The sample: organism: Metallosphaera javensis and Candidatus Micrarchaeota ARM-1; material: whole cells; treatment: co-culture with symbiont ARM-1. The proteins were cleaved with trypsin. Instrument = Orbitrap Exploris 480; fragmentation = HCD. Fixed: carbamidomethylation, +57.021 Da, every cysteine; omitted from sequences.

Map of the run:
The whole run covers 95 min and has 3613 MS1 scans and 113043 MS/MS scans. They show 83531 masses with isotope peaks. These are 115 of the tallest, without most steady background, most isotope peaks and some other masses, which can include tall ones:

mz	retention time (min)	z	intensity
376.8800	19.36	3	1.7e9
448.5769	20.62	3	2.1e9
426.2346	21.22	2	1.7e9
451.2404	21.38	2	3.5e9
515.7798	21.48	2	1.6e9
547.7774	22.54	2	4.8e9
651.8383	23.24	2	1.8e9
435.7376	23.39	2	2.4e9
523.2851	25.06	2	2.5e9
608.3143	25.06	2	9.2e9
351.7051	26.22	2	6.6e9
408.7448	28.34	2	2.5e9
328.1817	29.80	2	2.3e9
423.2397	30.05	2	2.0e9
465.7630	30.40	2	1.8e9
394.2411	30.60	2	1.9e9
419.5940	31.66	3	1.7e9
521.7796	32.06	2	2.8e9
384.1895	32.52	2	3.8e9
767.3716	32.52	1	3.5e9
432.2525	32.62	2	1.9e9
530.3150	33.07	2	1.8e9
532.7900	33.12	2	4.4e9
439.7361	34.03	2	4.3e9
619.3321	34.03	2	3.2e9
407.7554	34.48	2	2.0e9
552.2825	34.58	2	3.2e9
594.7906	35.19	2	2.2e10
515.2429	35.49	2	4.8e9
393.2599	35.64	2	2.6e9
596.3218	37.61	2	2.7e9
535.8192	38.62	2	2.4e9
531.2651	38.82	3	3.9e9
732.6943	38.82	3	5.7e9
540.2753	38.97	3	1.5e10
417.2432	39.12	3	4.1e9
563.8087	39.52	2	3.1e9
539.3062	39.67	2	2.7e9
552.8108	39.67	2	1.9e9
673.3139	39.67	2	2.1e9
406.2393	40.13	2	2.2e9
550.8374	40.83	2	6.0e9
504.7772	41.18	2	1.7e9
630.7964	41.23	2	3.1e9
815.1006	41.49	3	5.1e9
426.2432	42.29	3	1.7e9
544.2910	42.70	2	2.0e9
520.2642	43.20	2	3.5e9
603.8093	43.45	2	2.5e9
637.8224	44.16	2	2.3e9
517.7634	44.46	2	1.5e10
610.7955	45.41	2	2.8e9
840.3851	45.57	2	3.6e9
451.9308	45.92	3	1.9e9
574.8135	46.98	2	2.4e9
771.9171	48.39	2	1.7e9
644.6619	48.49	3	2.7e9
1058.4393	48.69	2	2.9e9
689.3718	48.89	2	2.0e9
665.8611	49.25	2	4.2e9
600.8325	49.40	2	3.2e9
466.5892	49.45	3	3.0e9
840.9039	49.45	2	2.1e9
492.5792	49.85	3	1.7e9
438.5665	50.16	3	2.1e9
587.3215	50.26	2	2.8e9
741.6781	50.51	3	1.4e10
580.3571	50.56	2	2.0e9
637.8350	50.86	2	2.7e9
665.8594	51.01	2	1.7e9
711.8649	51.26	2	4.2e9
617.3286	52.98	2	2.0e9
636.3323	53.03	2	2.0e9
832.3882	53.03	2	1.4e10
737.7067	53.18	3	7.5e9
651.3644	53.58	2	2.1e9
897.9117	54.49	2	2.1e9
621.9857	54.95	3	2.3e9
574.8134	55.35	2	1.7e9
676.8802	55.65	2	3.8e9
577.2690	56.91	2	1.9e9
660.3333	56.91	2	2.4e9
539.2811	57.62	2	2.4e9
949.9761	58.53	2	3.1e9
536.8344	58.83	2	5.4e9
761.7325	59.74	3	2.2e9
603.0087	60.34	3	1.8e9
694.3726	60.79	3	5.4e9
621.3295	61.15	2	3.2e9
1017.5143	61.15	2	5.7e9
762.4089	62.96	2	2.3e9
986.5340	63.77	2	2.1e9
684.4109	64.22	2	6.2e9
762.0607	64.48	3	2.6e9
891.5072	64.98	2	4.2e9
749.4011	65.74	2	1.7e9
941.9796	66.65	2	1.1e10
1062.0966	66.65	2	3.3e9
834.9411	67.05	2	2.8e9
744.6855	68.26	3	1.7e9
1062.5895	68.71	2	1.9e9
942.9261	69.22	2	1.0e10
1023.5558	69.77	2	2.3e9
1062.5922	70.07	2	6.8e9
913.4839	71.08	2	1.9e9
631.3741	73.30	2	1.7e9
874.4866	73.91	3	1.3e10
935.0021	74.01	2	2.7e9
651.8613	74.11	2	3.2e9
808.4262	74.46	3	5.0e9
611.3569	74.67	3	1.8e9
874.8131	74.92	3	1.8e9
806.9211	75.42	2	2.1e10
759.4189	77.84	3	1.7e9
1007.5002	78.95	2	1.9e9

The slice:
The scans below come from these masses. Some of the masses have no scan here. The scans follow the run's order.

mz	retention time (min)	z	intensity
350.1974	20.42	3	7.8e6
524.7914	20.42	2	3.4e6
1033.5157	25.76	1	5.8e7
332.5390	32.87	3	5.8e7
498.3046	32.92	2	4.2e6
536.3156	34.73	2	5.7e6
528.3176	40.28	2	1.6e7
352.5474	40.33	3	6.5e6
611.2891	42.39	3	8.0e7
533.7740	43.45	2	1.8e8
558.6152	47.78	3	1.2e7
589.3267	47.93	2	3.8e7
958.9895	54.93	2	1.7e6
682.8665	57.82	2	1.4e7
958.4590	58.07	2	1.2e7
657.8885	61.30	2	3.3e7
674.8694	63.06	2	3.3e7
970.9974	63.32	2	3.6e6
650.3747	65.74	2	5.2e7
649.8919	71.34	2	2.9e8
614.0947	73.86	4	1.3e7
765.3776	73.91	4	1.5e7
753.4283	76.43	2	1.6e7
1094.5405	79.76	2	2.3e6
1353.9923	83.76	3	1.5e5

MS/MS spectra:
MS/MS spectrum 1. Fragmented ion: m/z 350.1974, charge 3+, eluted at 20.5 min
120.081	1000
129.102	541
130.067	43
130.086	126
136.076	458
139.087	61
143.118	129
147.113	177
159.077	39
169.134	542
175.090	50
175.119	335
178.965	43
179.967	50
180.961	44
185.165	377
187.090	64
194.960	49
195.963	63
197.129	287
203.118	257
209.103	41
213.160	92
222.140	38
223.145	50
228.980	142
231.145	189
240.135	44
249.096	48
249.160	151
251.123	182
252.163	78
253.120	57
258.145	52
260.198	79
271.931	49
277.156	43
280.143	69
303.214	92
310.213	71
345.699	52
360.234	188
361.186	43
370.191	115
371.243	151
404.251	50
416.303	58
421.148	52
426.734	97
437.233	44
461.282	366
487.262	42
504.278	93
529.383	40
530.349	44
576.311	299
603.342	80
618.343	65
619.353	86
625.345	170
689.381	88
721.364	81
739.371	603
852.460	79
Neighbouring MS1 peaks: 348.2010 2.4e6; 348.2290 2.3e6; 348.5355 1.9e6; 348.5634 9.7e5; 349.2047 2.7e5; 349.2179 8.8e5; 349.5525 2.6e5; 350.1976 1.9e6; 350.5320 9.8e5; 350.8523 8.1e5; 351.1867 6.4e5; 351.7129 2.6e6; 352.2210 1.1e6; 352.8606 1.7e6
Interpreted peaks: 175.119 -> y1 +R; 303.214 -> y2 +K; 360.234 -> y3 +G; 461.282 -> y4 +T; 231.145 -> y4 2+; 576.311 -> y5 +D; 739.371 -> y6 +Y; 370.191 -> y6 2+; 852.460 -> y7 +I; 426.734 -> y7 2+; 197.129 -> b2 +PV; 310.213 -> b3 +I; 222.140 -> y4-H2O 2+; 280.143 -> y5-NH3 2+; 721.364 -> y6-H2O; 361.186 -> y6-H2O 2+; 169.134 -> a2; 159.077 -> internal TG; 185.165 -> internal VI-CO; 213.160 -> internal VI; 249.160 -> internal IY-CO; 277.156 -> internal IY; 136.076 -> imm(Y)
Match: PVIYDTGKR
Chance of being right: 99%

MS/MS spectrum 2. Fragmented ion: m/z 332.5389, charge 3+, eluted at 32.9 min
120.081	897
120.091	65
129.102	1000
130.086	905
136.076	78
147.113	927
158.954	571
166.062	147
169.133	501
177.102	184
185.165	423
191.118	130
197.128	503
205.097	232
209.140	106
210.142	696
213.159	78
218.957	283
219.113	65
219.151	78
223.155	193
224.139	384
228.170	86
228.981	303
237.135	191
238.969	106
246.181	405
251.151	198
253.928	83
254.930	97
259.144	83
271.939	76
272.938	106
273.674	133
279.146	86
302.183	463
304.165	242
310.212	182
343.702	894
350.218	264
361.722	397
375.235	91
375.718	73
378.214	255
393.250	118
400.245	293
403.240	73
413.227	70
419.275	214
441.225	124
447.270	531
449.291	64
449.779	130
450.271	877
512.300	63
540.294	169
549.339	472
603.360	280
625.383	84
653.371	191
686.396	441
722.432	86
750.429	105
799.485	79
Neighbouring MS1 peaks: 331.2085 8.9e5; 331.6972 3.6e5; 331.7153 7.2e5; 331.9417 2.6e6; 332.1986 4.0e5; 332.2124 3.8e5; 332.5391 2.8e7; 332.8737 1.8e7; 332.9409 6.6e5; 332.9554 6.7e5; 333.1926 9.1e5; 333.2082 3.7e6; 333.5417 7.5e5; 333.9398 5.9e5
Interpreted peaks: 147.113 -> y1 +K; 246.181 -> y2 +V; 393.250 -> y3 +F; 450.271 -> y4 +G; 549.339 -> y5 +V; 686.396 -> y6 +H; 343.702 -> y6 2+; 799.485 -> y7 +I; 400.245 -> y7 2+; 449.779 -> y8 2+ +V; 197.128 -> b2 +PV; 310.212 -> b3 +I; 447.270 -> b4 +H; 224.139 -> b4 2+; 273.674 -> b5 2+ +V; 603.360 -> b6 +G; 302.183 -> b6 2+; 750.429 -> b7 +F; 375.718 -> b7 2+; 129.102 -> y1-H2O; 130.086 -> y1-NH3; 228.170 -> y2-H2O; 169.133 -> a2; 419.275 -> a4; 722.432 -> a7; 177.102 -> internal GF-CO; 185.165 -> internal VI-CO; 205.097 -> internal GF; 209.140 -> internal HV-CO; 213.159 -> internal VI; 223.155 -> internal IH-CO; 237.135 -> internal HV; 251.151 -> internal IH; 304.165 -> internal VGF; 350.218 -> internal VIH; 441.225 -> internal HVGF; 120.081 -> imm(F)
Match: PVIHVGFVK
Chance of being right: 99%

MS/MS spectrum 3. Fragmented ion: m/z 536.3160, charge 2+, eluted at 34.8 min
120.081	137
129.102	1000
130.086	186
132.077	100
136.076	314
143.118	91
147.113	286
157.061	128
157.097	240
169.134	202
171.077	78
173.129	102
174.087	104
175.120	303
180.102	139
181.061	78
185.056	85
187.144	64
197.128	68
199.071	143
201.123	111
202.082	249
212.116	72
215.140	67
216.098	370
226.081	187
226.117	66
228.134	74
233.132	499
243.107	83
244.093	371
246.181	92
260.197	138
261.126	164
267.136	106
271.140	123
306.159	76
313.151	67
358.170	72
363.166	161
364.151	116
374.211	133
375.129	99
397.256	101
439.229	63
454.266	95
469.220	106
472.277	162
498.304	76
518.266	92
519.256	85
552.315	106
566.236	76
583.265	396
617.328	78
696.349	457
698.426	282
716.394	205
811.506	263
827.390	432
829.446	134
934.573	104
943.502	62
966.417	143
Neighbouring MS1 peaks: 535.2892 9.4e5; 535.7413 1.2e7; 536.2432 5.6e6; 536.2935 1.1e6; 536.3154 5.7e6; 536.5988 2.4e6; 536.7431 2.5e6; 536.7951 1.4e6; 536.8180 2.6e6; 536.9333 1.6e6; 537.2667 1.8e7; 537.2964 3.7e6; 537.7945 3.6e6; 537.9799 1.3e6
Interpreted peaks: 147.113 -> y1 +K; 260.197 -> y2 +L; 397.256 -> y3 +H; 498.304 -> y4 +T; 698.426 -> y6 +SL; 811.506 -> y7 +I; 261.126 -> b2 +M[Oxidation]L; 374.211 -> b3 +I; 129.102 -> y1-H2O; 130.086 -> y1-NH3; 197.128 -> b2-CH4SO; 233.132 -> a2; 439.229 -> internal SLTH
Match: M[Oxidation]LISLTHLK
Chance of being right: 99%
Further peaks fit a co-eluting peptide: NEMINYMR, charge 2, m/z 535.74; its peaks: 175.120 -> y1; 244.093 -> b2; 306.159 -> y2; 469.220 -> y3; 583.265 -> y4; 696.349 -> y5; 827.390 -> y6

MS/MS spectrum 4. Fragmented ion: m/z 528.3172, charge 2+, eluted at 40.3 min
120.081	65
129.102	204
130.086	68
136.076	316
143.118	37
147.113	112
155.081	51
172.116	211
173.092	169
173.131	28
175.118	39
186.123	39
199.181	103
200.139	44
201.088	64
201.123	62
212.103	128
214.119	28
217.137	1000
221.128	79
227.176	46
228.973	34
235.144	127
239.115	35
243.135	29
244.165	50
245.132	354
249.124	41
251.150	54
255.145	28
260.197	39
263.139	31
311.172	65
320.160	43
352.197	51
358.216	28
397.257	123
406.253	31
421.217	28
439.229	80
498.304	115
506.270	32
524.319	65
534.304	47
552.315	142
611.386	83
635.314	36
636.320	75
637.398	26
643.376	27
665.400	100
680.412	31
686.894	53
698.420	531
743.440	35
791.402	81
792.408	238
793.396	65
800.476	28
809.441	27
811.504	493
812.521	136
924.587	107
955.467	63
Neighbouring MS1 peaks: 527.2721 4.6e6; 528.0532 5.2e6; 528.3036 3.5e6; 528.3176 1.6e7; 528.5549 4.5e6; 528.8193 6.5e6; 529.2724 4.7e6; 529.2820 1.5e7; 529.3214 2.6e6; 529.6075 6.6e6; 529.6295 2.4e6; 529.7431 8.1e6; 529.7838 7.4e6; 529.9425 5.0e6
Compared with scan 3, this peptide measures about 16.00 Da lighter. Shared peaks include that scan's y1, y2, y3, y4, y6 and y7. Shifted by that mass: that scan's b2 to 245.132, b3 to 358.216.
Interpreted peaks: 147.113 -> y1 +K; 260.197 -> y2 +L; 397.257 -> y3 +H; 498.304 -> y4 +T; 611.386 -> y5 +L; 698.420 -> y6 +S; 811.504 -> y7 +I; 406.253 -> y7 2+; 924.587 -> y8 +L; 245.132 -> b2 +ML; 358.216 -> b3 +I; 129.102 -> y1-H2O; 130.086 -> y1-NH3; 680.412 -> y6-H2O; 217.137 -> a2; 199.181 -> internal LI-CO; 201.123 -> internal IS; 227.176 -> internal LI; 239.115 -> internal TH; 251.150 -> internal HL; 352.197 -> internal LTH; 439.229 -> internal SLTH
Match: MLISLTHLK
Chance of being right: 99%
Further peaks fit a co-eluting peptide: VYGVEFSPR, charge 2, m/z 527.27; its peaks: 175.118 -> y1; 263.139 -> b2; 320.160 -> b3; 506.270 -> y4; 635.314 -> y5; 791.402 -> y7

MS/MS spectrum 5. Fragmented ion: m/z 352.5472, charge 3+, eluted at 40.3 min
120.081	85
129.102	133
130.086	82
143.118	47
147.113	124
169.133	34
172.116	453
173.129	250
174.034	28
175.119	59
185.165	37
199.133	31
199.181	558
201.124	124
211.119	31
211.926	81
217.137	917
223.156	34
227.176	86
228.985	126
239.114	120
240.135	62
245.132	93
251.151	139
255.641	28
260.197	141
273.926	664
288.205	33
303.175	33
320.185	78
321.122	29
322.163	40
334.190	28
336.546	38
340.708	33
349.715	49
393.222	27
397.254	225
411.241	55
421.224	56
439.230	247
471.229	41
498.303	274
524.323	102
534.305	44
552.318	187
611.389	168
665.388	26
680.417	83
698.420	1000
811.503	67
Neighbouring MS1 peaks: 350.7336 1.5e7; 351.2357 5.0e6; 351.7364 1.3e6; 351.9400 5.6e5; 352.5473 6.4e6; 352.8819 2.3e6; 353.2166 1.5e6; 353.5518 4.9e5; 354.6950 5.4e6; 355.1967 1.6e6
The same neutral mass as scan 4, at another charge and at about the same time. Recurring here: that scan's b2, y1, y2, y3, y4, y5, y6 and y7.
Interpreted peaks: 147.113 -> y1 +K; 260.197 -> y2 +L; 397.254 -> y3 +H; 199.133 -> y3 2+; 498.303 -> y4 +T; 611.389 -> y5 +L; 698.420 -> y6 +S; 349.715 -> y6 2+; 811.503 -> y7 +I; 245.132 -> b2 +ML; 129.102 -> y1-H2O; 130.086 -> y1-NH3; 680.417 -> y6-H2O; 340.708 -> y6-H2O 2+; 217.137 -> a2; 173.129 -> internal IS-CO; 199.181 -> internal LI-CO; 201.124 -> internal IS; 211.119 -> internal TH-CO; 223.156 -> internal HL-CO; 227.176 -> internal LI; 239.114 -> internal TH; 251.151 -> internal HL; 439.230 -> internal SLTH
Match: MLISLTHLK
Chance of being right: 99%

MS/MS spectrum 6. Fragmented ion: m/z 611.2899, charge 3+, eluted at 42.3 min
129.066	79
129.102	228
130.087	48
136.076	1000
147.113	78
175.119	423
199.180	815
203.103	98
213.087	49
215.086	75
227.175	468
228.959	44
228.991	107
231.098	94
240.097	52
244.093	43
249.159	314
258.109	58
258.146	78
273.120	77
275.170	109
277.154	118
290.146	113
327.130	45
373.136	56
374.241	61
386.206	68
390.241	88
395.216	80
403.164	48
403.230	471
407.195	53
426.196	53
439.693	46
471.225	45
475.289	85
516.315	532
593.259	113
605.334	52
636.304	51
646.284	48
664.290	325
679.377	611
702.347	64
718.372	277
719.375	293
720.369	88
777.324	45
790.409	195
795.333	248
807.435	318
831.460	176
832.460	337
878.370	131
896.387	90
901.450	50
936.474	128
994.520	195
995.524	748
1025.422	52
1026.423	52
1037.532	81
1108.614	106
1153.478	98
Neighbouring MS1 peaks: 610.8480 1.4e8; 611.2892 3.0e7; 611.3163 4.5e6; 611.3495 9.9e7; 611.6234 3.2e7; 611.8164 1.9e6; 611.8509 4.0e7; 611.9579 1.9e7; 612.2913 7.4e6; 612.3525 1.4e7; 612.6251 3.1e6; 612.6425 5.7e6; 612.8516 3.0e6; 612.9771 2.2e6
Interpreted peaks: -
Match: none found
Some peaks fit a peptide that may have been co-isolated: LLYLNETVQK, charge 2, m/z 610.85; its peaks: 147.113 -> y1; 227.175 -> b2; 275.170 -> y2; 374.241 -> y3; 390.241 -> b3; 475.289 -> y4; 718.372 -> y6; 831.460 -> y7; 994.520 -> y8

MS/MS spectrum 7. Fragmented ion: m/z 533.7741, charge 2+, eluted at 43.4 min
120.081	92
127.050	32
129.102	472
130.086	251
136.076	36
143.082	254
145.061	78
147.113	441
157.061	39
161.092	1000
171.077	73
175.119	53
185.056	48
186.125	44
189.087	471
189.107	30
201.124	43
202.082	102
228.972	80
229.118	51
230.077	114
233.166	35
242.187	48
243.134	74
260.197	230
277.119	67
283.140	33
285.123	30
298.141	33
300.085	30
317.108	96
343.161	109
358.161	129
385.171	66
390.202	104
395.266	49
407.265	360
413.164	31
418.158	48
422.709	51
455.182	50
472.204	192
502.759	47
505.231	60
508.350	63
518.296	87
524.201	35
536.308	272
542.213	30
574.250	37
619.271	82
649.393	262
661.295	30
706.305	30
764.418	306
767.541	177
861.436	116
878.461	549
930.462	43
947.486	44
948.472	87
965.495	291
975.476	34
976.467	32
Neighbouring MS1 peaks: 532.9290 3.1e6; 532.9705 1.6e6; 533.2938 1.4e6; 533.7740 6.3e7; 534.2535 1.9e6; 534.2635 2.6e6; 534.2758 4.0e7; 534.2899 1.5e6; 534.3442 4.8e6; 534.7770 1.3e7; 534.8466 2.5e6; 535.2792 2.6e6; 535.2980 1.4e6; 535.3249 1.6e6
Interpreted peaks: 147.113 -> y1 +K; 260.197 -> y2 +L; 407.265 -> y3 +F; 536.308 -> y4 +E; 649.393 -> y5 +L; 764.418 -> y6 +D; 878.461 -> y7 +N; 965.495 -> y8 +S; 189.087 -> b2 +TS; 418.158 -> b4 +ND; 129.102 -> y1-H2O; 130.086 -> y1-NH3; 242.187 -> y2-H2O; 518.296 -> y4-H2O; 861.436 -> y7-NH3; 947.486 -> y8-H2O; 948.472 -> y8-NH3; 171.077 -> b2-H2O; 285.123 -> b3-H2O; 161.092 -> a2; 201.124 -> internal DL-CO; 202.082 -> internal SN; 229.118 -> internal DL; 230.077 -> internal ND; 243.134 -> internal LE; 277.119 -> internal EF; 317.108 -> internal SND; 343.161 -> internal NDL; 358.161 -> internal DLE; 390.202 -> internal LEF; 472.204 -> internal NDLE; 505.231 -> internal DLEF; 120.081 -> imm(F)
Match: TSNDLEFLK
Chance of being right: 99%

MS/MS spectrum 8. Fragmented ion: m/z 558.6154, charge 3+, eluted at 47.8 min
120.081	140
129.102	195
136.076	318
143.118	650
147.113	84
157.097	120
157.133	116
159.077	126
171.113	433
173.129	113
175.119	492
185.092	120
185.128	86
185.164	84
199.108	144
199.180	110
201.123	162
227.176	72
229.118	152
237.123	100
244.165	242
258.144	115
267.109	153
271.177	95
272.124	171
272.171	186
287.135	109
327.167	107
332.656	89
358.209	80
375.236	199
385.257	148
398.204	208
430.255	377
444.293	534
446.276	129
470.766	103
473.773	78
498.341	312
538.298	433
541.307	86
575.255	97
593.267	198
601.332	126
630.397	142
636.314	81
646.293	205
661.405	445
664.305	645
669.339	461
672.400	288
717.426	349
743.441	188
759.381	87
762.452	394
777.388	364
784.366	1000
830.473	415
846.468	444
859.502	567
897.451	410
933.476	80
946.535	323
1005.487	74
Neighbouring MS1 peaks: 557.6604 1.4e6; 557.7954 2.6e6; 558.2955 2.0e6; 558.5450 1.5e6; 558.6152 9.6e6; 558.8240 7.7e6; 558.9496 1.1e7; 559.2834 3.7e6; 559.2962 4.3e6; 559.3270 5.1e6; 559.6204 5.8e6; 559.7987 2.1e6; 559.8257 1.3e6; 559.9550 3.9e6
Interpreted peaks: 175.119 -> y1 +R; 375.236 -> y3 +TV; 538.298 -> y4 +Y; 669.339 -> y5 +M; 784.366 -> y6 +D; 897.451 -> y7 +I; 267.109 -> b2 +EH; 593.267 -> b5 +PTQ; 664.305 -> b6 +A; 332.656 -> b6 2+; 777.388 -> b7 +L; 358.209 -> y3-NH3; 575.255 -> b5-H2O; 646.293 -> b6-H2O; 759.381 -> b7-H2O; 636.314 -> a6; 327.167 -> internal PTQ; 398.204 -> internal PTQA; 136.076 -> imm(Y)
Match: EHPTQALIDMYTVR
Chance of being right: 99%
Further peaks fit a co-eluting peptide: GISPTYIIPR, charge 2, m/z 558.82; its peaks: 171.113 -> b2; 258.144 -> b3; 272.171 -> y2; 385.257 -> y3; 498.341 -> y4; 661.405 -> y5; 762.452 -> y6; 859.502 -> y7; 946.535 -> y8

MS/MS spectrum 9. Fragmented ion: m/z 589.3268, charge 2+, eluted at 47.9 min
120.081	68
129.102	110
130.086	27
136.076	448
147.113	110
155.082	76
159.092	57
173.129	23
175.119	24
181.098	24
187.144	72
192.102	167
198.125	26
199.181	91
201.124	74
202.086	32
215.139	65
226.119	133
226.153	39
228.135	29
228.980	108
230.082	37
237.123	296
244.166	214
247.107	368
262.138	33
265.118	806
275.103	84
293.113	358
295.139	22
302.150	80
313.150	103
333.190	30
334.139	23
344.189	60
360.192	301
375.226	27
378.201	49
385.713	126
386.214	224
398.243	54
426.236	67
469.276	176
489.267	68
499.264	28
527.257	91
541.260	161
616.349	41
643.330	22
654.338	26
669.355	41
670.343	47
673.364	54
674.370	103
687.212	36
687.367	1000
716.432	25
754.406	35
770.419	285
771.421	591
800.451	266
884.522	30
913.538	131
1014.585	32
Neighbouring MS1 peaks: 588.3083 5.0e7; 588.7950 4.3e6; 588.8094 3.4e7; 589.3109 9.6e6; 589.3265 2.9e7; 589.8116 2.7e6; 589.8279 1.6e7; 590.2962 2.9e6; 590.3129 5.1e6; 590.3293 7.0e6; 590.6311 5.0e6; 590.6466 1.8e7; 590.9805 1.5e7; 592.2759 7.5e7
Interpreted peaks: 147.113 -> y1 +K; 262.138 -> y2 +D; 375.226 -> y3 +L; 489.267 -> y4 +N; 687.367 -> y6 +PT; 344.189 -> y6 2+; 800.451 -> y7 +I; 913.538 -> y8 +I; 1014.585 -> y9 +T; 265.118 -> b2 +YT; 378.201 -> b3 +I; 129.102 -> y1-H2O; 130.086 -> y1-NH3; 669.355 -> y6-H2O; 670.343 -> y6-NH3; 247.107 -> b2-H2O; 360.192 -> b3-H2O; 237.123 -> a2; 187.144 -> internal TI-CO; 215.139 -> internal TI; 228.135 -> internal NL; 295.139 -> internal PTN-H2O; 313.150 -> internal PTN; 426.236 -> internal IPTN; 541.260 -> internal PTNLD; 136.076 -> imm(Y)
Match: YTIIPTNLDK
Chance of being right: 99%

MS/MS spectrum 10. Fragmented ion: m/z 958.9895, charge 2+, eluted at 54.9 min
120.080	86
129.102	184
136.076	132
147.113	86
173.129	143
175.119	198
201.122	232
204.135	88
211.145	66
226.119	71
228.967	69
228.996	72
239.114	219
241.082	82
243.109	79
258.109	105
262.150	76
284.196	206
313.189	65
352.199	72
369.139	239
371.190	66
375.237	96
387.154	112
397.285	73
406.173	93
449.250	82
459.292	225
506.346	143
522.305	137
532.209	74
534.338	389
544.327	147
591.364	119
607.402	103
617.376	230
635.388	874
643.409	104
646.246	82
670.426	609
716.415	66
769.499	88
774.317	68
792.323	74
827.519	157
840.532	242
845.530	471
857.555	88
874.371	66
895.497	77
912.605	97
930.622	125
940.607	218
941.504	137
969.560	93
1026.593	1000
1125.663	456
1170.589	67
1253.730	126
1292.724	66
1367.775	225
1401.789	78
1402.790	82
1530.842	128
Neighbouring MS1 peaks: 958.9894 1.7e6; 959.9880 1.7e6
Interpreted peaks: 175.119 -> y1 +R; 262.150 -> y2 +S; 375.237 -> y3 +L; 670.426 -> y6 +PVV; 769.499 -> y7 +V; 840.532 -> y8 +A; 969.560 -> y9 +E; 1026.593 -> y10 +G; 1125.663 -> y11 +V; 1253.730 -> y12 +Q; 1367.775 -> y13 +N; 1530.842 -> y14 +Y; 387.154 -> b3 +EEQ; 792.323 -> b6 +YNQ; 241.082 -> b2-H2O; 369.139 -> b3-H2O; 532.209 -> b4-H2O; 646.246 -> b5-H2O; 774.317 -> b6-H2O; 874.371 -> b7-NH3; 173.129 -> internal LS-CO; 201.122 -> internal LS; 243.109 -> internal NQ; 258.109 -> internal EQ; 406.173 -> internal QYN; 136.076 -> imm(Y)
Match: EEQYNQVGEAVPVVLSR
Chance of being right: 99%

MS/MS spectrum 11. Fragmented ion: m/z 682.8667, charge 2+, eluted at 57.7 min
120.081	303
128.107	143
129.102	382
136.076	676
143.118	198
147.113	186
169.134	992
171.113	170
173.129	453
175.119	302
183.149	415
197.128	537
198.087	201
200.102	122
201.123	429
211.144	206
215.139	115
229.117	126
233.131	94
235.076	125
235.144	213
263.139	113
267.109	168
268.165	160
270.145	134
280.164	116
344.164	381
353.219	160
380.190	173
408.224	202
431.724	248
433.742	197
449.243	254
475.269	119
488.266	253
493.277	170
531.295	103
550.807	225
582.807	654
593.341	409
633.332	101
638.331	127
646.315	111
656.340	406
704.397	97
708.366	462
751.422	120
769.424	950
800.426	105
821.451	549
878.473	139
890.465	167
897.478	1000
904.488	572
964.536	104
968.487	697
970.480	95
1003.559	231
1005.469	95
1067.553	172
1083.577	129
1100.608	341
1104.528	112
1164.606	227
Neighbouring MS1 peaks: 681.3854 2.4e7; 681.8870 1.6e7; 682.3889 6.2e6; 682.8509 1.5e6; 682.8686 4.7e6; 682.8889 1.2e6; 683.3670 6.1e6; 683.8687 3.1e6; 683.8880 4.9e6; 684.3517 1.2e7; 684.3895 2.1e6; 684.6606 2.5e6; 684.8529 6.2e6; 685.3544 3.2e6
Interpreted peaks: 175.119 -> y1 +R; 593.341 -> y5; 708.366 -> y6 +D; 821.451 -> y7 +I; 968.487 -> y8 +M[Oxidation]; 1067.553 -> y9 +V; 1164.606 -> y10 +P; 582.807 -> y10 2+; 633.332 -> y11 2+ +T; 201.123 -> b2 +VT; 475.269 -> y4-NH3; 904.488 -> y8-CH4SO; 1003.559 -> y9-CH4SO; 1100.608 -> y10-CH4SO; 550.807 -> y10-CH4SO 2+; 280.164 -> b3-H2O; 173.129 -> a2; 344.164 -> internal PVM[Oxidation]; 120.081 -> imm(F)
Match: VTPVM[Oxidation]IDTGFLR
Chance of being right: 99%

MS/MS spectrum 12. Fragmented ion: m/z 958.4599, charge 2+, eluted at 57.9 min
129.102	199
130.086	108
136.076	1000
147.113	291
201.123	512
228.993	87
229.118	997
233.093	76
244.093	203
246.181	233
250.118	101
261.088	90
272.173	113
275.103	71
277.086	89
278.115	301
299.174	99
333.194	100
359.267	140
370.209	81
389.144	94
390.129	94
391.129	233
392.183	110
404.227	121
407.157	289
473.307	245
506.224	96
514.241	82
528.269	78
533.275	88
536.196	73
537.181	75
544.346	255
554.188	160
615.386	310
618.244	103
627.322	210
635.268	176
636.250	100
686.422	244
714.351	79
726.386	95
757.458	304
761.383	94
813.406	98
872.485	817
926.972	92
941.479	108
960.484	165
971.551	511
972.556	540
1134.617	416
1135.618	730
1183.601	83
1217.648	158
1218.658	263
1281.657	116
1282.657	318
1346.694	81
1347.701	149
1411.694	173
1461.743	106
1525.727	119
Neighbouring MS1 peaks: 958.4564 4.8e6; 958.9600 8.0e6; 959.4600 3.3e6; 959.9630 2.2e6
Interpreted peaks: 147.113 -> y1 +K; 246.181 -> y2 +V; 359.267 -> y3 +L; 473.307 -> y4 +N; 544.346 -> y5 +A; 615.386 -> y6 +A; 686.422 -> y7 +A; 757.458 -> y8 +A; 872.485 -> y9 +D; 971.551 -> y10 +V; 1134.617 -> y11 +Y; 1281.657 -> y12 +M[Oxidation]; 229.118 -> b2 +VE; 392.183 -> b3 +Y; 506.224 -> b4 +N; 635.268 -> b5 +E; 129.102 -> y1-H2O; 130.086 -> y1-NH3; 1217.648 -> y12-CH4SO; 1346.694 -> y13-CH4SO; 618.244 -> b5-NH3; 201.123 -> a2; 244.093 -> internal NE; 250.118 -> internal YN-CO; 277.086 -> internal EM[Oxidation]; 278.115 -> internal YN; 299.174 -> internal ANL; 370.209 -> internal AANL; 389.144 -> internal EYN-H2O; 391.129 -> internal NEM[Oxidation]; 407.157 -> internal EYN; 536.196 -> internal EYNE; 554.188 -> internal YNEM[Oxidation]; 136.076 -> imm(Y); 972.556 -> y10 isotope
Match: VEYNEM[Oxidation]YVDAAAANLVK
Chance of being right: 99%

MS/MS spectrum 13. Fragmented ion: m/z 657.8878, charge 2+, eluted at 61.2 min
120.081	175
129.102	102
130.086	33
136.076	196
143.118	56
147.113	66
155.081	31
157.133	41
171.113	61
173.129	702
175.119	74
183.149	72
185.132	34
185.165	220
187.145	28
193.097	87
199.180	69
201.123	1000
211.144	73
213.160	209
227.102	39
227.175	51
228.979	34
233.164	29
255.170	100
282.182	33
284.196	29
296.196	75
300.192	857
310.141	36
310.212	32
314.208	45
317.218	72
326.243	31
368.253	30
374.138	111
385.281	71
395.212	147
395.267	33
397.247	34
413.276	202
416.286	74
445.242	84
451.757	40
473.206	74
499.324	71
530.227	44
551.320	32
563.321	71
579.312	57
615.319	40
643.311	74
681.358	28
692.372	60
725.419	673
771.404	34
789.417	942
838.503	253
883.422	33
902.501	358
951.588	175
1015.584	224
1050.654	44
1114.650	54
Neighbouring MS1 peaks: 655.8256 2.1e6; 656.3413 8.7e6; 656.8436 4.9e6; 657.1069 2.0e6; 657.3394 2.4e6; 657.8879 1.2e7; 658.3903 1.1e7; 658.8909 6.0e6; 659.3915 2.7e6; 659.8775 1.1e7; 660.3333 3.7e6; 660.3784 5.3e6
Interpreted peaks: 147.113 -> y1 +K; 317.218 -> y3 +GL; 416.286 -> y4 +V; 563.321 -> y5 +M[Oxidation]; 789.417 -> y7 +PE; 395.212 -> y7 2+; 902.501 -> y8 +L; 451.757 -> y8 2+; 1015.584 -> y9 +I; 1114.650 -> y10 +V; 201.123 -> b2 +SL; 300.192 -> b3 +V; 413.276 -> b4 +I; 129.102 -> y1-H2O; 130.086 -> y1-NH3; 499.324 -> y5-CH4SO; 725.419 -> y7-CH4SO; 771.404 -> y7-H2O; 838.503 -> y8-CH4SO; 951.588 -> y9-CH4SO; 1050.654 -> y10-CH4SO; 282.182 -> b3-H2O; 395.267 -> b4-H2O; 173.129 -> a2; 385.281 -> a4; 143.118 -> internal GL-CO; 171.113 -> internal GL; 183.149 -> internal LP-CO; 185.165 -> internal LV-CO; 199.180 -> internal IL-CO; 211.144 -> internal LP; 213.160 -> internal LV; 227.102 -> internal PE; 227.175 -> internal IL; 326.243 -> internal LVI; 374.138 -> internal PEM[Oxidation]; 473.206 -> internal PEM[Oxidation]V; 530.227 -> internal PEM[Oxidation]VG; 643.311 -> internal PEM[Oxidation]VGL
Match: SLVILPEM[Oxidation]VGLK
Chance of being right: 99%

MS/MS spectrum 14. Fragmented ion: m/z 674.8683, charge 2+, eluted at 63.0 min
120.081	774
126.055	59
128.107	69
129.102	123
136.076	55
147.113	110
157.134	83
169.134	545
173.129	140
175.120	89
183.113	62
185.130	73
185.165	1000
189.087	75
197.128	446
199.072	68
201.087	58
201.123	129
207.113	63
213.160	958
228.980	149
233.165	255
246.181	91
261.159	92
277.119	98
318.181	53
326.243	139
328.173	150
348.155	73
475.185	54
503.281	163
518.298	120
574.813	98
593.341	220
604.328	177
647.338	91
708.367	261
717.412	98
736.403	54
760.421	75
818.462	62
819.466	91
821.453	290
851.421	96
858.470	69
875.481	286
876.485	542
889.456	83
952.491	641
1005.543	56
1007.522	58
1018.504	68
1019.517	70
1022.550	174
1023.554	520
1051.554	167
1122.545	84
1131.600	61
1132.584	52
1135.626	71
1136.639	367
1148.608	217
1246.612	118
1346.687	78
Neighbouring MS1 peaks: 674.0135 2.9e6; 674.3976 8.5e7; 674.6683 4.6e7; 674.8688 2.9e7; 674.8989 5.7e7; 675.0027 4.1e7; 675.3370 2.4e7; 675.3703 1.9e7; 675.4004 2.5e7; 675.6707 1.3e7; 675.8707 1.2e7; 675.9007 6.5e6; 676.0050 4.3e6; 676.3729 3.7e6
Relative to scan 11, the neutral mass is about 16.00 Da lighter. Recurring here: scan 11's b2, y1, y5, y6 and y7. Moved by the same mass, divided by the ion's charge: that scan's y8 to 952.491, y9 to 1051.554, y10 to 1148.608, y10 2+ to 574.813.
Interpreted peaks: 175.120 -> y1 +R; 593.341 -> y5; 708.367 -> y6 +D; 821.453 -> y7 +I; 952.491 -> y8 +M; 1051.554 -> y9 +V; 1148.608 -> y10 +P; 574.813 -> y10 2+; 201.123 -> b2 +VT; 1131.600 -> y10-NH3; 183.113 -> b2-H2O; 173.129 -> a2; 318.181 -> internal GFL; 120.081 -> imm(F)
Match: VTPVMIDTGFLR
Chance of being right: 99%

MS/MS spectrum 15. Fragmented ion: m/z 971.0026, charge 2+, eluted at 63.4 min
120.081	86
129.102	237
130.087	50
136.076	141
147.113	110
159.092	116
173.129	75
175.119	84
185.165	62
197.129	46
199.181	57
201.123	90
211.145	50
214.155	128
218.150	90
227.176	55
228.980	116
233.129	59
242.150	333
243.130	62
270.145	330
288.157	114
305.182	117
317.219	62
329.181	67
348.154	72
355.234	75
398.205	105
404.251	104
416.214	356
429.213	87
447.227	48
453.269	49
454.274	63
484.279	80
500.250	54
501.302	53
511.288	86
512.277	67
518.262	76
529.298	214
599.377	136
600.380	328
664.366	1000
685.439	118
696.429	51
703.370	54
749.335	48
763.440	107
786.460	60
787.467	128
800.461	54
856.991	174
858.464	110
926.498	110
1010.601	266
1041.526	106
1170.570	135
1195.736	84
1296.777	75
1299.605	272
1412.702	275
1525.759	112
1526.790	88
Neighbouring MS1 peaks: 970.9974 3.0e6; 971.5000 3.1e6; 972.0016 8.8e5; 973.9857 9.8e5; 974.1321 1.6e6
Interpreted peaks: 147.113 -> y1 +K; 218.150 -> y2 +A; 317.219 -> y3 +V; 404.251 -> y4 +S; 664.366 -> y6 +PY; 763.440 -> y7 +V; 926.498 -> y8 +Y; 1041.526 -> y9 +D; 1170.570 -> y10 +E; 1299.605 -> y11 +E; 1412.702 -> y12 +I; 288.157 -> b3 +SSI; 416.214 -> b4 +Q; 529.298 -> b5 +I; 129.102 -> y1-H2O; 130.087 -> y1-NH3; 201.123 -> y2-NH3; 270.145 -> b3-H2O; 398.205 -> b4-H2O; 511.288 -> b5-H2O; 512.277 -> b5-NH3; 501.302 -> a5; 197.129 -> internal VP; 199.181 -> internal II-CO; 214.155 -> internal IQ-CO; 227.176 -> internal II; 242.150 -> internal IQ; 329.181 -> internal SIQ; 348.154 -> internal PYS; 355.234 -> internal IQI; 447.227 -> internal VPYS; 484.279 -> internal QIIE; 518.262 -> internal PYSVA; 136.076 -> imm(Y)
Match: SSIQIIEEDYVPYSVAK
Chance of being right: 90%

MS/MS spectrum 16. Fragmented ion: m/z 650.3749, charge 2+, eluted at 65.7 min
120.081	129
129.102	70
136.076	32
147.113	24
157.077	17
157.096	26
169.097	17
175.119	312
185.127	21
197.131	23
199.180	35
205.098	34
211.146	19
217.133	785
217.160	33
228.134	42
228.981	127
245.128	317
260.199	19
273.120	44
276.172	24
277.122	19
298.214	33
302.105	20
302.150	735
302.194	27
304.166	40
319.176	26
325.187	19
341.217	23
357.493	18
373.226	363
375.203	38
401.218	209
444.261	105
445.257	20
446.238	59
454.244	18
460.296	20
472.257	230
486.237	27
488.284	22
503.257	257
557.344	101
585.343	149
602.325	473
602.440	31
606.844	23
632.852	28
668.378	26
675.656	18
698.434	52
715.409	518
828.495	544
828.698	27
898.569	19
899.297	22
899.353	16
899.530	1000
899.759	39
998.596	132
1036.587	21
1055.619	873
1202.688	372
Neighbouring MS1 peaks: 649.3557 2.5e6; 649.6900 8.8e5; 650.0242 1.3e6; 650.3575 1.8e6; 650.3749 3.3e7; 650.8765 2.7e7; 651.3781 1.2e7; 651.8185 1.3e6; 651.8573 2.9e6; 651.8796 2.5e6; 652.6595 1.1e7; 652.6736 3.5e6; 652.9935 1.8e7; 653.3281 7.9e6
Interpreted peaks: 175.119 -> y1 +R; 446.238 -> y4 +GVD; 503.257 -> y5 +G; 602.325 -> y6 +V; 715.409 -> y7 +I; 828.495 -> y8 +L; 899.530 -> y9 +A; 998.596 -> y10 +V; 1055.619 -> y11 +G; 1202.688 -> y12 +F; 245.128 -> b2 +PF; 302.150 -> b3 +G; 401.218 -> b4 +V; 472.257 -> b5 +A; 585.343 -> b6 +L; 273.120 -> y2-NH3; 454.244 -> b5-H2O; 217.133 -> a2; 373.226 -> a4; 444.261 -> a5; 557.344 -> a6; 129.102 -> internal GV-CO; 157.096 -> internal GV; 185.127 -> internal AL; 205.098 -> internal FG; 228.134 -> internal GVA; 298.214 -> internal ALI; 304.166 -> internal FGV; 341.217 -> internal GVAL; 375.203 -> internal FGVA; 120.081 -> imm(F)
Match: PFGVALIVGGVDR
Chance of being right: 99%

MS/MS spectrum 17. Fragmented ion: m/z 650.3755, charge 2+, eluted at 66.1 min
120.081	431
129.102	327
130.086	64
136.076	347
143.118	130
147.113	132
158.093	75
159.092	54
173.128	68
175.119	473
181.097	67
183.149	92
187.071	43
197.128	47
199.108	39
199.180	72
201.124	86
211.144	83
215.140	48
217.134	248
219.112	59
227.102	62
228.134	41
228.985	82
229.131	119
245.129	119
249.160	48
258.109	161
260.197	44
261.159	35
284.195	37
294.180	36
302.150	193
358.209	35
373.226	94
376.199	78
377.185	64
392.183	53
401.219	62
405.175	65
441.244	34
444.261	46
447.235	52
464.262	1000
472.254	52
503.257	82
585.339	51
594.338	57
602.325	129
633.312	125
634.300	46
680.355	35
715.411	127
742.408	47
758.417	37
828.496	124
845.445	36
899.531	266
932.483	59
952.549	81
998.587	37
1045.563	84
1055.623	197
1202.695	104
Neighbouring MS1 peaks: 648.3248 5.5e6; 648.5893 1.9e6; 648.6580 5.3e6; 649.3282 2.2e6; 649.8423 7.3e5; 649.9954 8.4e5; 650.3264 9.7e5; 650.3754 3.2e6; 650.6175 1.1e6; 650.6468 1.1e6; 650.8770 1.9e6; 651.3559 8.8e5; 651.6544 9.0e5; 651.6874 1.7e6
The same precursor as scan 16 and at about the same time. Recurring here: that scan's y1, y5, y6, y7, y8, y9, y11 and y12.
Interpreted peaks: 175.119 -> y1 +R; 503.257 -> y5; 602.325 -> y6 +V; 715.411 -> y7 +I; 358.209 -> y7 2+; 828.496 -> y8 +L; 899.531 -> y9 +A; 1055.623 -> y11 +GV; 1202.695 -> y12 +F; 245.129 -> b2 +PF; 302.150 -> b3 +G; 401.219 -> b4 +V; 472.254 -> b5 +A; 585.339 -> b6 +L; 158.093 -> y1-NH3; 217.134 -> a2; 373.226 -> a4; 444.261 -> a5; 228.134 -> internal GVA; 284.195 -> internal VAL; 120.081 -> imm(F)
Match: PFGVALIVGGVDR
Chance of being right: 99%

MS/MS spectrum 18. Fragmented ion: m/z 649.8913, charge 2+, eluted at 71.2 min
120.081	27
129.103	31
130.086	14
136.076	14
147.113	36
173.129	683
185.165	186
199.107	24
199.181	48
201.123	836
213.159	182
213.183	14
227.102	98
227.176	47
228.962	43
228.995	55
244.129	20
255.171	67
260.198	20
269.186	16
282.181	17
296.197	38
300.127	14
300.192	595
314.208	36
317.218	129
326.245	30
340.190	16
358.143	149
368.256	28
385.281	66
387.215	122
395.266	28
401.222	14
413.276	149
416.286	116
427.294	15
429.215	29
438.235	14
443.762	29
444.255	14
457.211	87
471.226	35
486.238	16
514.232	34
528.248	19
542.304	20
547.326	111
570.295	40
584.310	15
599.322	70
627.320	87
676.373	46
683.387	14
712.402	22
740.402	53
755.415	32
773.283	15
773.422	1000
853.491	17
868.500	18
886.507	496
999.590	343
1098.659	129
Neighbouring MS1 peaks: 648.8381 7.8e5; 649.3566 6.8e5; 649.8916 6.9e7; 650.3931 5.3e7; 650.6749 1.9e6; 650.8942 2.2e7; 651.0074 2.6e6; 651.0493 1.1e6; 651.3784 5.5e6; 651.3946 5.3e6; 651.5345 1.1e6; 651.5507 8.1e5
Relative to scan 13, the neutral mass is about 15.99 Da lighter. Recurring here: scan 13's b2, b3, b4, y1, y3 and y4. Shifted by that mass, divided by the ion's charge: that scan's y5 to 547.326, y7 to 773.422, y7 2+ to 387.215, y8 to 886.507, y8 2+ to 443.762.
Interpreted peaks: 147.113 -> y1 +K; 260.198 -> y2 +L; 317.218 -> y3 +G; 416.286 -> y4 +V; 547.326 -> y5 +M; 676.373 -> y6 +E; 773.422 -> y7 +P; 387.215 -> y7 2+; 886.507 -> y8 +L; 443.762 -> y8 2+; 999.590 -> y9 +I; 1098.659 -> y10 +V; 201.123 -> b2 +SL; 300.192 -> b3 +V; 413.276 -> b4 +I; 129.103 -> y1-H2O; 130.086 -> y1-NH3; 755.415 -> y7-H2O; 868.500 -> y8-H2O; 282.181 -> b3-H2O; 395.266 -> b4-H2O; 173.129 -> a2; 385.281 -> a4; 185.165 -> internal LV-CO; 199.107 -> internal PE-CO; 199.181 -> internal IL-CO; 213.159 -> internal LV; 227.102 -> internal PE; 227.176 -> internal IL; 326.245 -> internal LVI; 358.143 -> internal PEM; 401.222 -> internal MVGL; 457.211 -> internal PEMV; 471.226 -> internal LPEM; 514.232 -> internal PEMVG; 627.320 -> internal PEMVGL
Match: SLVILPEMVGLK
Chance of being right: 99%

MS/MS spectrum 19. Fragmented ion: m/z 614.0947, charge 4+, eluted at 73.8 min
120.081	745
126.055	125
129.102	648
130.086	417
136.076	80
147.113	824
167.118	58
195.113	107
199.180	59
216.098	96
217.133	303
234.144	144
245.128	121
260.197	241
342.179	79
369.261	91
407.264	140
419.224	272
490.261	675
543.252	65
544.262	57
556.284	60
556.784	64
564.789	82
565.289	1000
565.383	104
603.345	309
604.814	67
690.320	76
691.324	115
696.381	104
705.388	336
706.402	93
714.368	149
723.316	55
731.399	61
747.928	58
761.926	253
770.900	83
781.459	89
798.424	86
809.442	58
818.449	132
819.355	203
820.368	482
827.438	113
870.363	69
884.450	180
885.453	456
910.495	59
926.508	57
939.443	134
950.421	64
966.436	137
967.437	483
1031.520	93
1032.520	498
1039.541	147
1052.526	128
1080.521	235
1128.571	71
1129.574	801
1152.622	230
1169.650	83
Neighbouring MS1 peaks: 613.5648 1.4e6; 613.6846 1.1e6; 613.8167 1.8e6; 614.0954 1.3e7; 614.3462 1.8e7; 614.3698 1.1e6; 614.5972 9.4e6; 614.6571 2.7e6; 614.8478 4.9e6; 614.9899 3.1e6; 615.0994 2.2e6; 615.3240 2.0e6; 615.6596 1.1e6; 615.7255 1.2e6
Interpreted peaks: 147.113 -> y1 +K; 234.144 -> y2 +S; 419.224 -> y4 +GQ; 490.261 -> y5 +A; 603.345 -> y6 +I; 731.399 -> y7 +Q; 369.261 -> b3 +IRV; 565.383 -> b5 +PV; 781.459 -> b7 +TD; 910.495 -> b8 +E; 1039.541 -> b9 +E; 1152.622 -> b10 +L; 705.388 -> b12 2+ +KE; 761.926 -> b13 2+ +I; 129.102 -> y1-H2O; 130.086 -> y1-NH3; 714.368 -> y7-NH3; 696.381 -> b12-H2O 2+
Match: IRVPVTDEELKEILSQIAGQSK
Chance of being right: 99%

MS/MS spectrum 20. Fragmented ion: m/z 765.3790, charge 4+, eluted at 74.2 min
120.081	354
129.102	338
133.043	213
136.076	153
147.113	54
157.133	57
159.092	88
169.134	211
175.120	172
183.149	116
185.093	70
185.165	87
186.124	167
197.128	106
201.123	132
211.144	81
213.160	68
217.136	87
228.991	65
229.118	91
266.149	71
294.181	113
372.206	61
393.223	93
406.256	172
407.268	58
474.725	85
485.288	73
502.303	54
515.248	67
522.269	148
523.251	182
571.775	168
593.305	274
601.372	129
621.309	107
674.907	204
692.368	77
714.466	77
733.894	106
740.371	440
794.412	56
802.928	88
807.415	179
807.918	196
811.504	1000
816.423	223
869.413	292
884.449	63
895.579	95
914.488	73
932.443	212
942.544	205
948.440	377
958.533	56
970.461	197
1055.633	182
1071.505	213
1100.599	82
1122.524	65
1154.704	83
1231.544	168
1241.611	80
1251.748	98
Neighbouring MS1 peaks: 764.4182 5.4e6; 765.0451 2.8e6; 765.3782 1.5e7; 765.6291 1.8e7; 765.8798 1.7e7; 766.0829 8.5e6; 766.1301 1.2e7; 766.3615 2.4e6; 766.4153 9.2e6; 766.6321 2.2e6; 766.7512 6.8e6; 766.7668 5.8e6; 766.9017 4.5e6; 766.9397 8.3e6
Interpreted peaks: 175.120 -> y1 +R; 393.223 -> y3 +FA; 522.269 -> y4 +E; 593.305 -> y5 +A; 740.371 -> y6 +F; 869.413 -> y7 +E; 970.461 -> y8 +T; 1071.505 -> y9 +T; 1231.544 -> y10 +C; 186.124 -> b2 +GK; 372.206 -> b3 +W; 485.288 -> b4 +L; 1100.599 -> b9; 692.368 -> b12 2+ +PAD; 816.423 -> b14 2+ +FT; 914.488 -> b16 2+ +PV; 807.415 -> b14-H2O 2+; 807.918 -> b14-NH3 2+; 120.081 -> imm(F); 133.043 -> imm(C(cam)); 159.092 -> imm(W)
Match: GKWLFLFAHPADFTPVCTTEFAEFAR
Chance of being right: 99%

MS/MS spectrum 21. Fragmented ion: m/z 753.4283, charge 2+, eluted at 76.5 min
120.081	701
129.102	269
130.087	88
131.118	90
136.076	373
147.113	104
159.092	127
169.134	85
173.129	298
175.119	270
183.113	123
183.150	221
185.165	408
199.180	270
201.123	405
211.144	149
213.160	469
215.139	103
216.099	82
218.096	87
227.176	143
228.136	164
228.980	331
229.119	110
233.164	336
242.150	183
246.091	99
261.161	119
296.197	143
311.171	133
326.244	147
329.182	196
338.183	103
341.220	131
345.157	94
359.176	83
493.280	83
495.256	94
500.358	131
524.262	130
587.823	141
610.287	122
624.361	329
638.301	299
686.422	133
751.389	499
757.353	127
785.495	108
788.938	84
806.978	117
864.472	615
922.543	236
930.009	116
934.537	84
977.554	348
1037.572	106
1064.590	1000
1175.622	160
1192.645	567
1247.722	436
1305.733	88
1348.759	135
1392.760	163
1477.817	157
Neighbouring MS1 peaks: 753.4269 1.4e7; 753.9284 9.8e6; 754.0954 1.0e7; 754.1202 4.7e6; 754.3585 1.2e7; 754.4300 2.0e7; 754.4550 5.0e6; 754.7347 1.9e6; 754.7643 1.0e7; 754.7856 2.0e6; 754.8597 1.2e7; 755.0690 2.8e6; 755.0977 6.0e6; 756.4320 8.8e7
Interpreted peaks: 175.119 -> y1 +R; 338.183 -> y2 +Y; 524.262 -> y3 +W; 638.301 -> y4 +N; 751.389 -> y5 +L; 864.472 -> y6 +L; 977.554 -> y7 +L; 1064.590 -> y8 +S; 1192.645 -> y9 +Q; 1305.733 -> y10 +I; 1392.760 -> y11 +S; 201.123 -> b2 +IS; 1175.622 -> y9-NH3; 587.823 -> y9-H2O 2+; 183.113 -> b2-H2O; 296.197 -> b3-H2O; 173.129 -> a2; 199.180 -> internal LL-CO; 216.099 -> internal QS; 227.176 -> internal LL; 228.136 -> internal LN; 242.150 -> internal IQ; 311.171 -> internal SIQ-H2O; 329.182 -> internal SIQ; 341.220 -> internal LLN; 136.076 -> imm(Y); 159.092 -> imm(W)
Match: ISIQSLLLNWYR
Chance of being right: 99%

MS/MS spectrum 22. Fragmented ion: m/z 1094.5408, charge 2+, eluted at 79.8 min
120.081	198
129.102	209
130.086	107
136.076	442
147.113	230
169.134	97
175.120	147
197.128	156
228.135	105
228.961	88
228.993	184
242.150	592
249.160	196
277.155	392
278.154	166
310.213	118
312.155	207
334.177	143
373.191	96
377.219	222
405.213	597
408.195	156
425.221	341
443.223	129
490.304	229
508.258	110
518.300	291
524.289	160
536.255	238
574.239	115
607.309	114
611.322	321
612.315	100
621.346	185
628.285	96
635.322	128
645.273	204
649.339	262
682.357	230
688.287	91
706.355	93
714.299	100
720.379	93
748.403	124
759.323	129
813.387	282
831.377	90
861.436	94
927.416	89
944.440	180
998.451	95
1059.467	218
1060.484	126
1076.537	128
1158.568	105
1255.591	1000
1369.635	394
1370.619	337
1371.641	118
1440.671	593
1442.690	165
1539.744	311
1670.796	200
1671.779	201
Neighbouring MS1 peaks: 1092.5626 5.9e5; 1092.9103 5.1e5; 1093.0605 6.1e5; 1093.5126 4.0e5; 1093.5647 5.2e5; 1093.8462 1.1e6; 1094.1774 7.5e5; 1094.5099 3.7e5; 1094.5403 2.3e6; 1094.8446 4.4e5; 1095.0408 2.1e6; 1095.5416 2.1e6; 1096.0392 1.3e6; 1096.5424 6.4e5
Interpreted peaks: 147.113 -> y1 +K; 278.154 -> y2 +M; 425.221 -> y3 +F; 524.289 -> y4 +V; 611.322 -> y5 +S; 682.357 -> y6 +A; 944.440 -> y8 +MM; 1059.467 -> y9 +D; 1255.591 -> y11 +PV; 1369.635 -> y12 +N; 1440.671 -> y13 +A; 1539.744 -> y14 +V; 242.150 -> b3 +GAI; 405.213 -> b4 +Y; 518.300 -> b5 +L; 649.339 -> b6 +M; 748.403 -> b7 +V; 129.102 -> y1-H2O; 130.086 -> y1-NH3; 408.195 -> y3-NH3; 927.416 -> y8-NH3; 377.219 -> a4; 490.304 -> a5; 621.346 -> a6; 169.134 -> internal PV-CO; 197.128 -> internal PV; 249.160 -> internal IY-CO; 277.155 -> internal IY; 312.155 -> internal PVD; 334.177 -> internal SVF; 574.239 -> internal PVDMM; 645.273 -> internal PVDMMA; 120.081 -> imm(F); 136.076 -> imm(Y)
Match: GAIYLMVANPVDMMASVFMK
Chance of being right: 99%

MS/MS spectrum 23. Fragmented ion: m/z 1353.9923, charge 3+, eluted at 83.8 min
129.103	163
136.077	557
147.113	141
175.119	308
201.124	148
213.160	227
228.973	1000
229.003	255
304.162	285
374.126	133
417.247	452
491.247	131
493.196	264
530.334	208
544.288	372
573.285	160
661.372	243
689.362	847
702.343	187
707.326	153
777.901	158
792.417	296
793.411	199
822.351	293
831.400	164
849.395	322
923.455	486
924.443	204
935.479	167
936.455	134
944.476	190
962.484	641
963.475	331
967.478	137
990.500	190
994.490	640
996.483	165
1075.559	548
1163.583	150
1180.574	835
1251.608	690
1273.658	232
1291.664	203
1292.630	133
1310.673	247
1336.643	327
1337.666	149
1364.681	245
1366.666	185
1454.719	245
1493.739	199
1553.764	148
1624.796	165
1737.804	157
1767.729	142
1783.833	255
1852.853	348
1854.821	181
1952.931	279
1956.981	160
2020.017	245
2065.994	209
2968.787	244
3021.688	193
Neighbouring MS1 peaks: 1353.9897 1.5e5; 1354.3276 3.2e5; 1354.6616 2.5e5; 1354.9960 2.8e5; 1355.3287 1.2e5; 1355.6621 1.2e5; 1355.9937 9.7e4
Interpreted peaks: -
Match: unidentified

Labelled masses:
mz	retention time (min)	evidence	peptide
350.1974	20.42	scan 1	PVIYDTGKR
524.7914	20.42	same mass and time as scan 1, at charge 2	PVIYDTGKR
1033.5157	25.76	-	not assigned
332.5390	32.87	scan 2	PVIHVGFVK
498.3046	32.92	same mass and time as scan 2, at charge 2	PVIHVGFVK
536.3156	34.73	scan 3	M[Oxidation]LISLTHLK
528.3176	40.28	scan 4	MLISLTHLK
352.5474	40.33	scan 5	MLISLTHLK
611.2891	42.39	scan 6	not assigned
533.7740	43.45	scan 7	TSNDLEFLK
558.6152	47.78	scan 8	EHPTQALIDMYTVR
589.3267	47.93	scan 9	YTIIPTNLDK
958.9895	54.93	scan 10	EEQYNQVGEAVPVVLSR
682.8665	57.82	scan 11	VTPVM[Oxidation]IDTGFLR
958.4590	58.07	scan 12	VEYNEM[Oxidation]YVDAAAANLVK
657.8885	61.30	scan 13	SLVILPEM[Oxidation]VGLK
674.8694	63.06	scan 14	VTPVMIDTGFLR
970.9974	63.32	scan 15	SSIQIIEEDYVPYSVAK
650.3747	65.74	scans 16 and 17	PFGVALIVGGVDR
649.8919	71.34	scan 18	SLVILPEMVGLK
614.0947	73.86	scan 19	IRVPVTDEELKEILSQIAGQSK
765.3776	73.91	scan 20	GKWLFLFAHPADFTPVCTTEFAEFAR
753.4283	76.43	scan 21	ISIQSLLLNWYR
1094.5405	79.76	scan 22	GAIYLMVANPVDMMASVFMK
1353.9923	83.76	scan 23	not assigned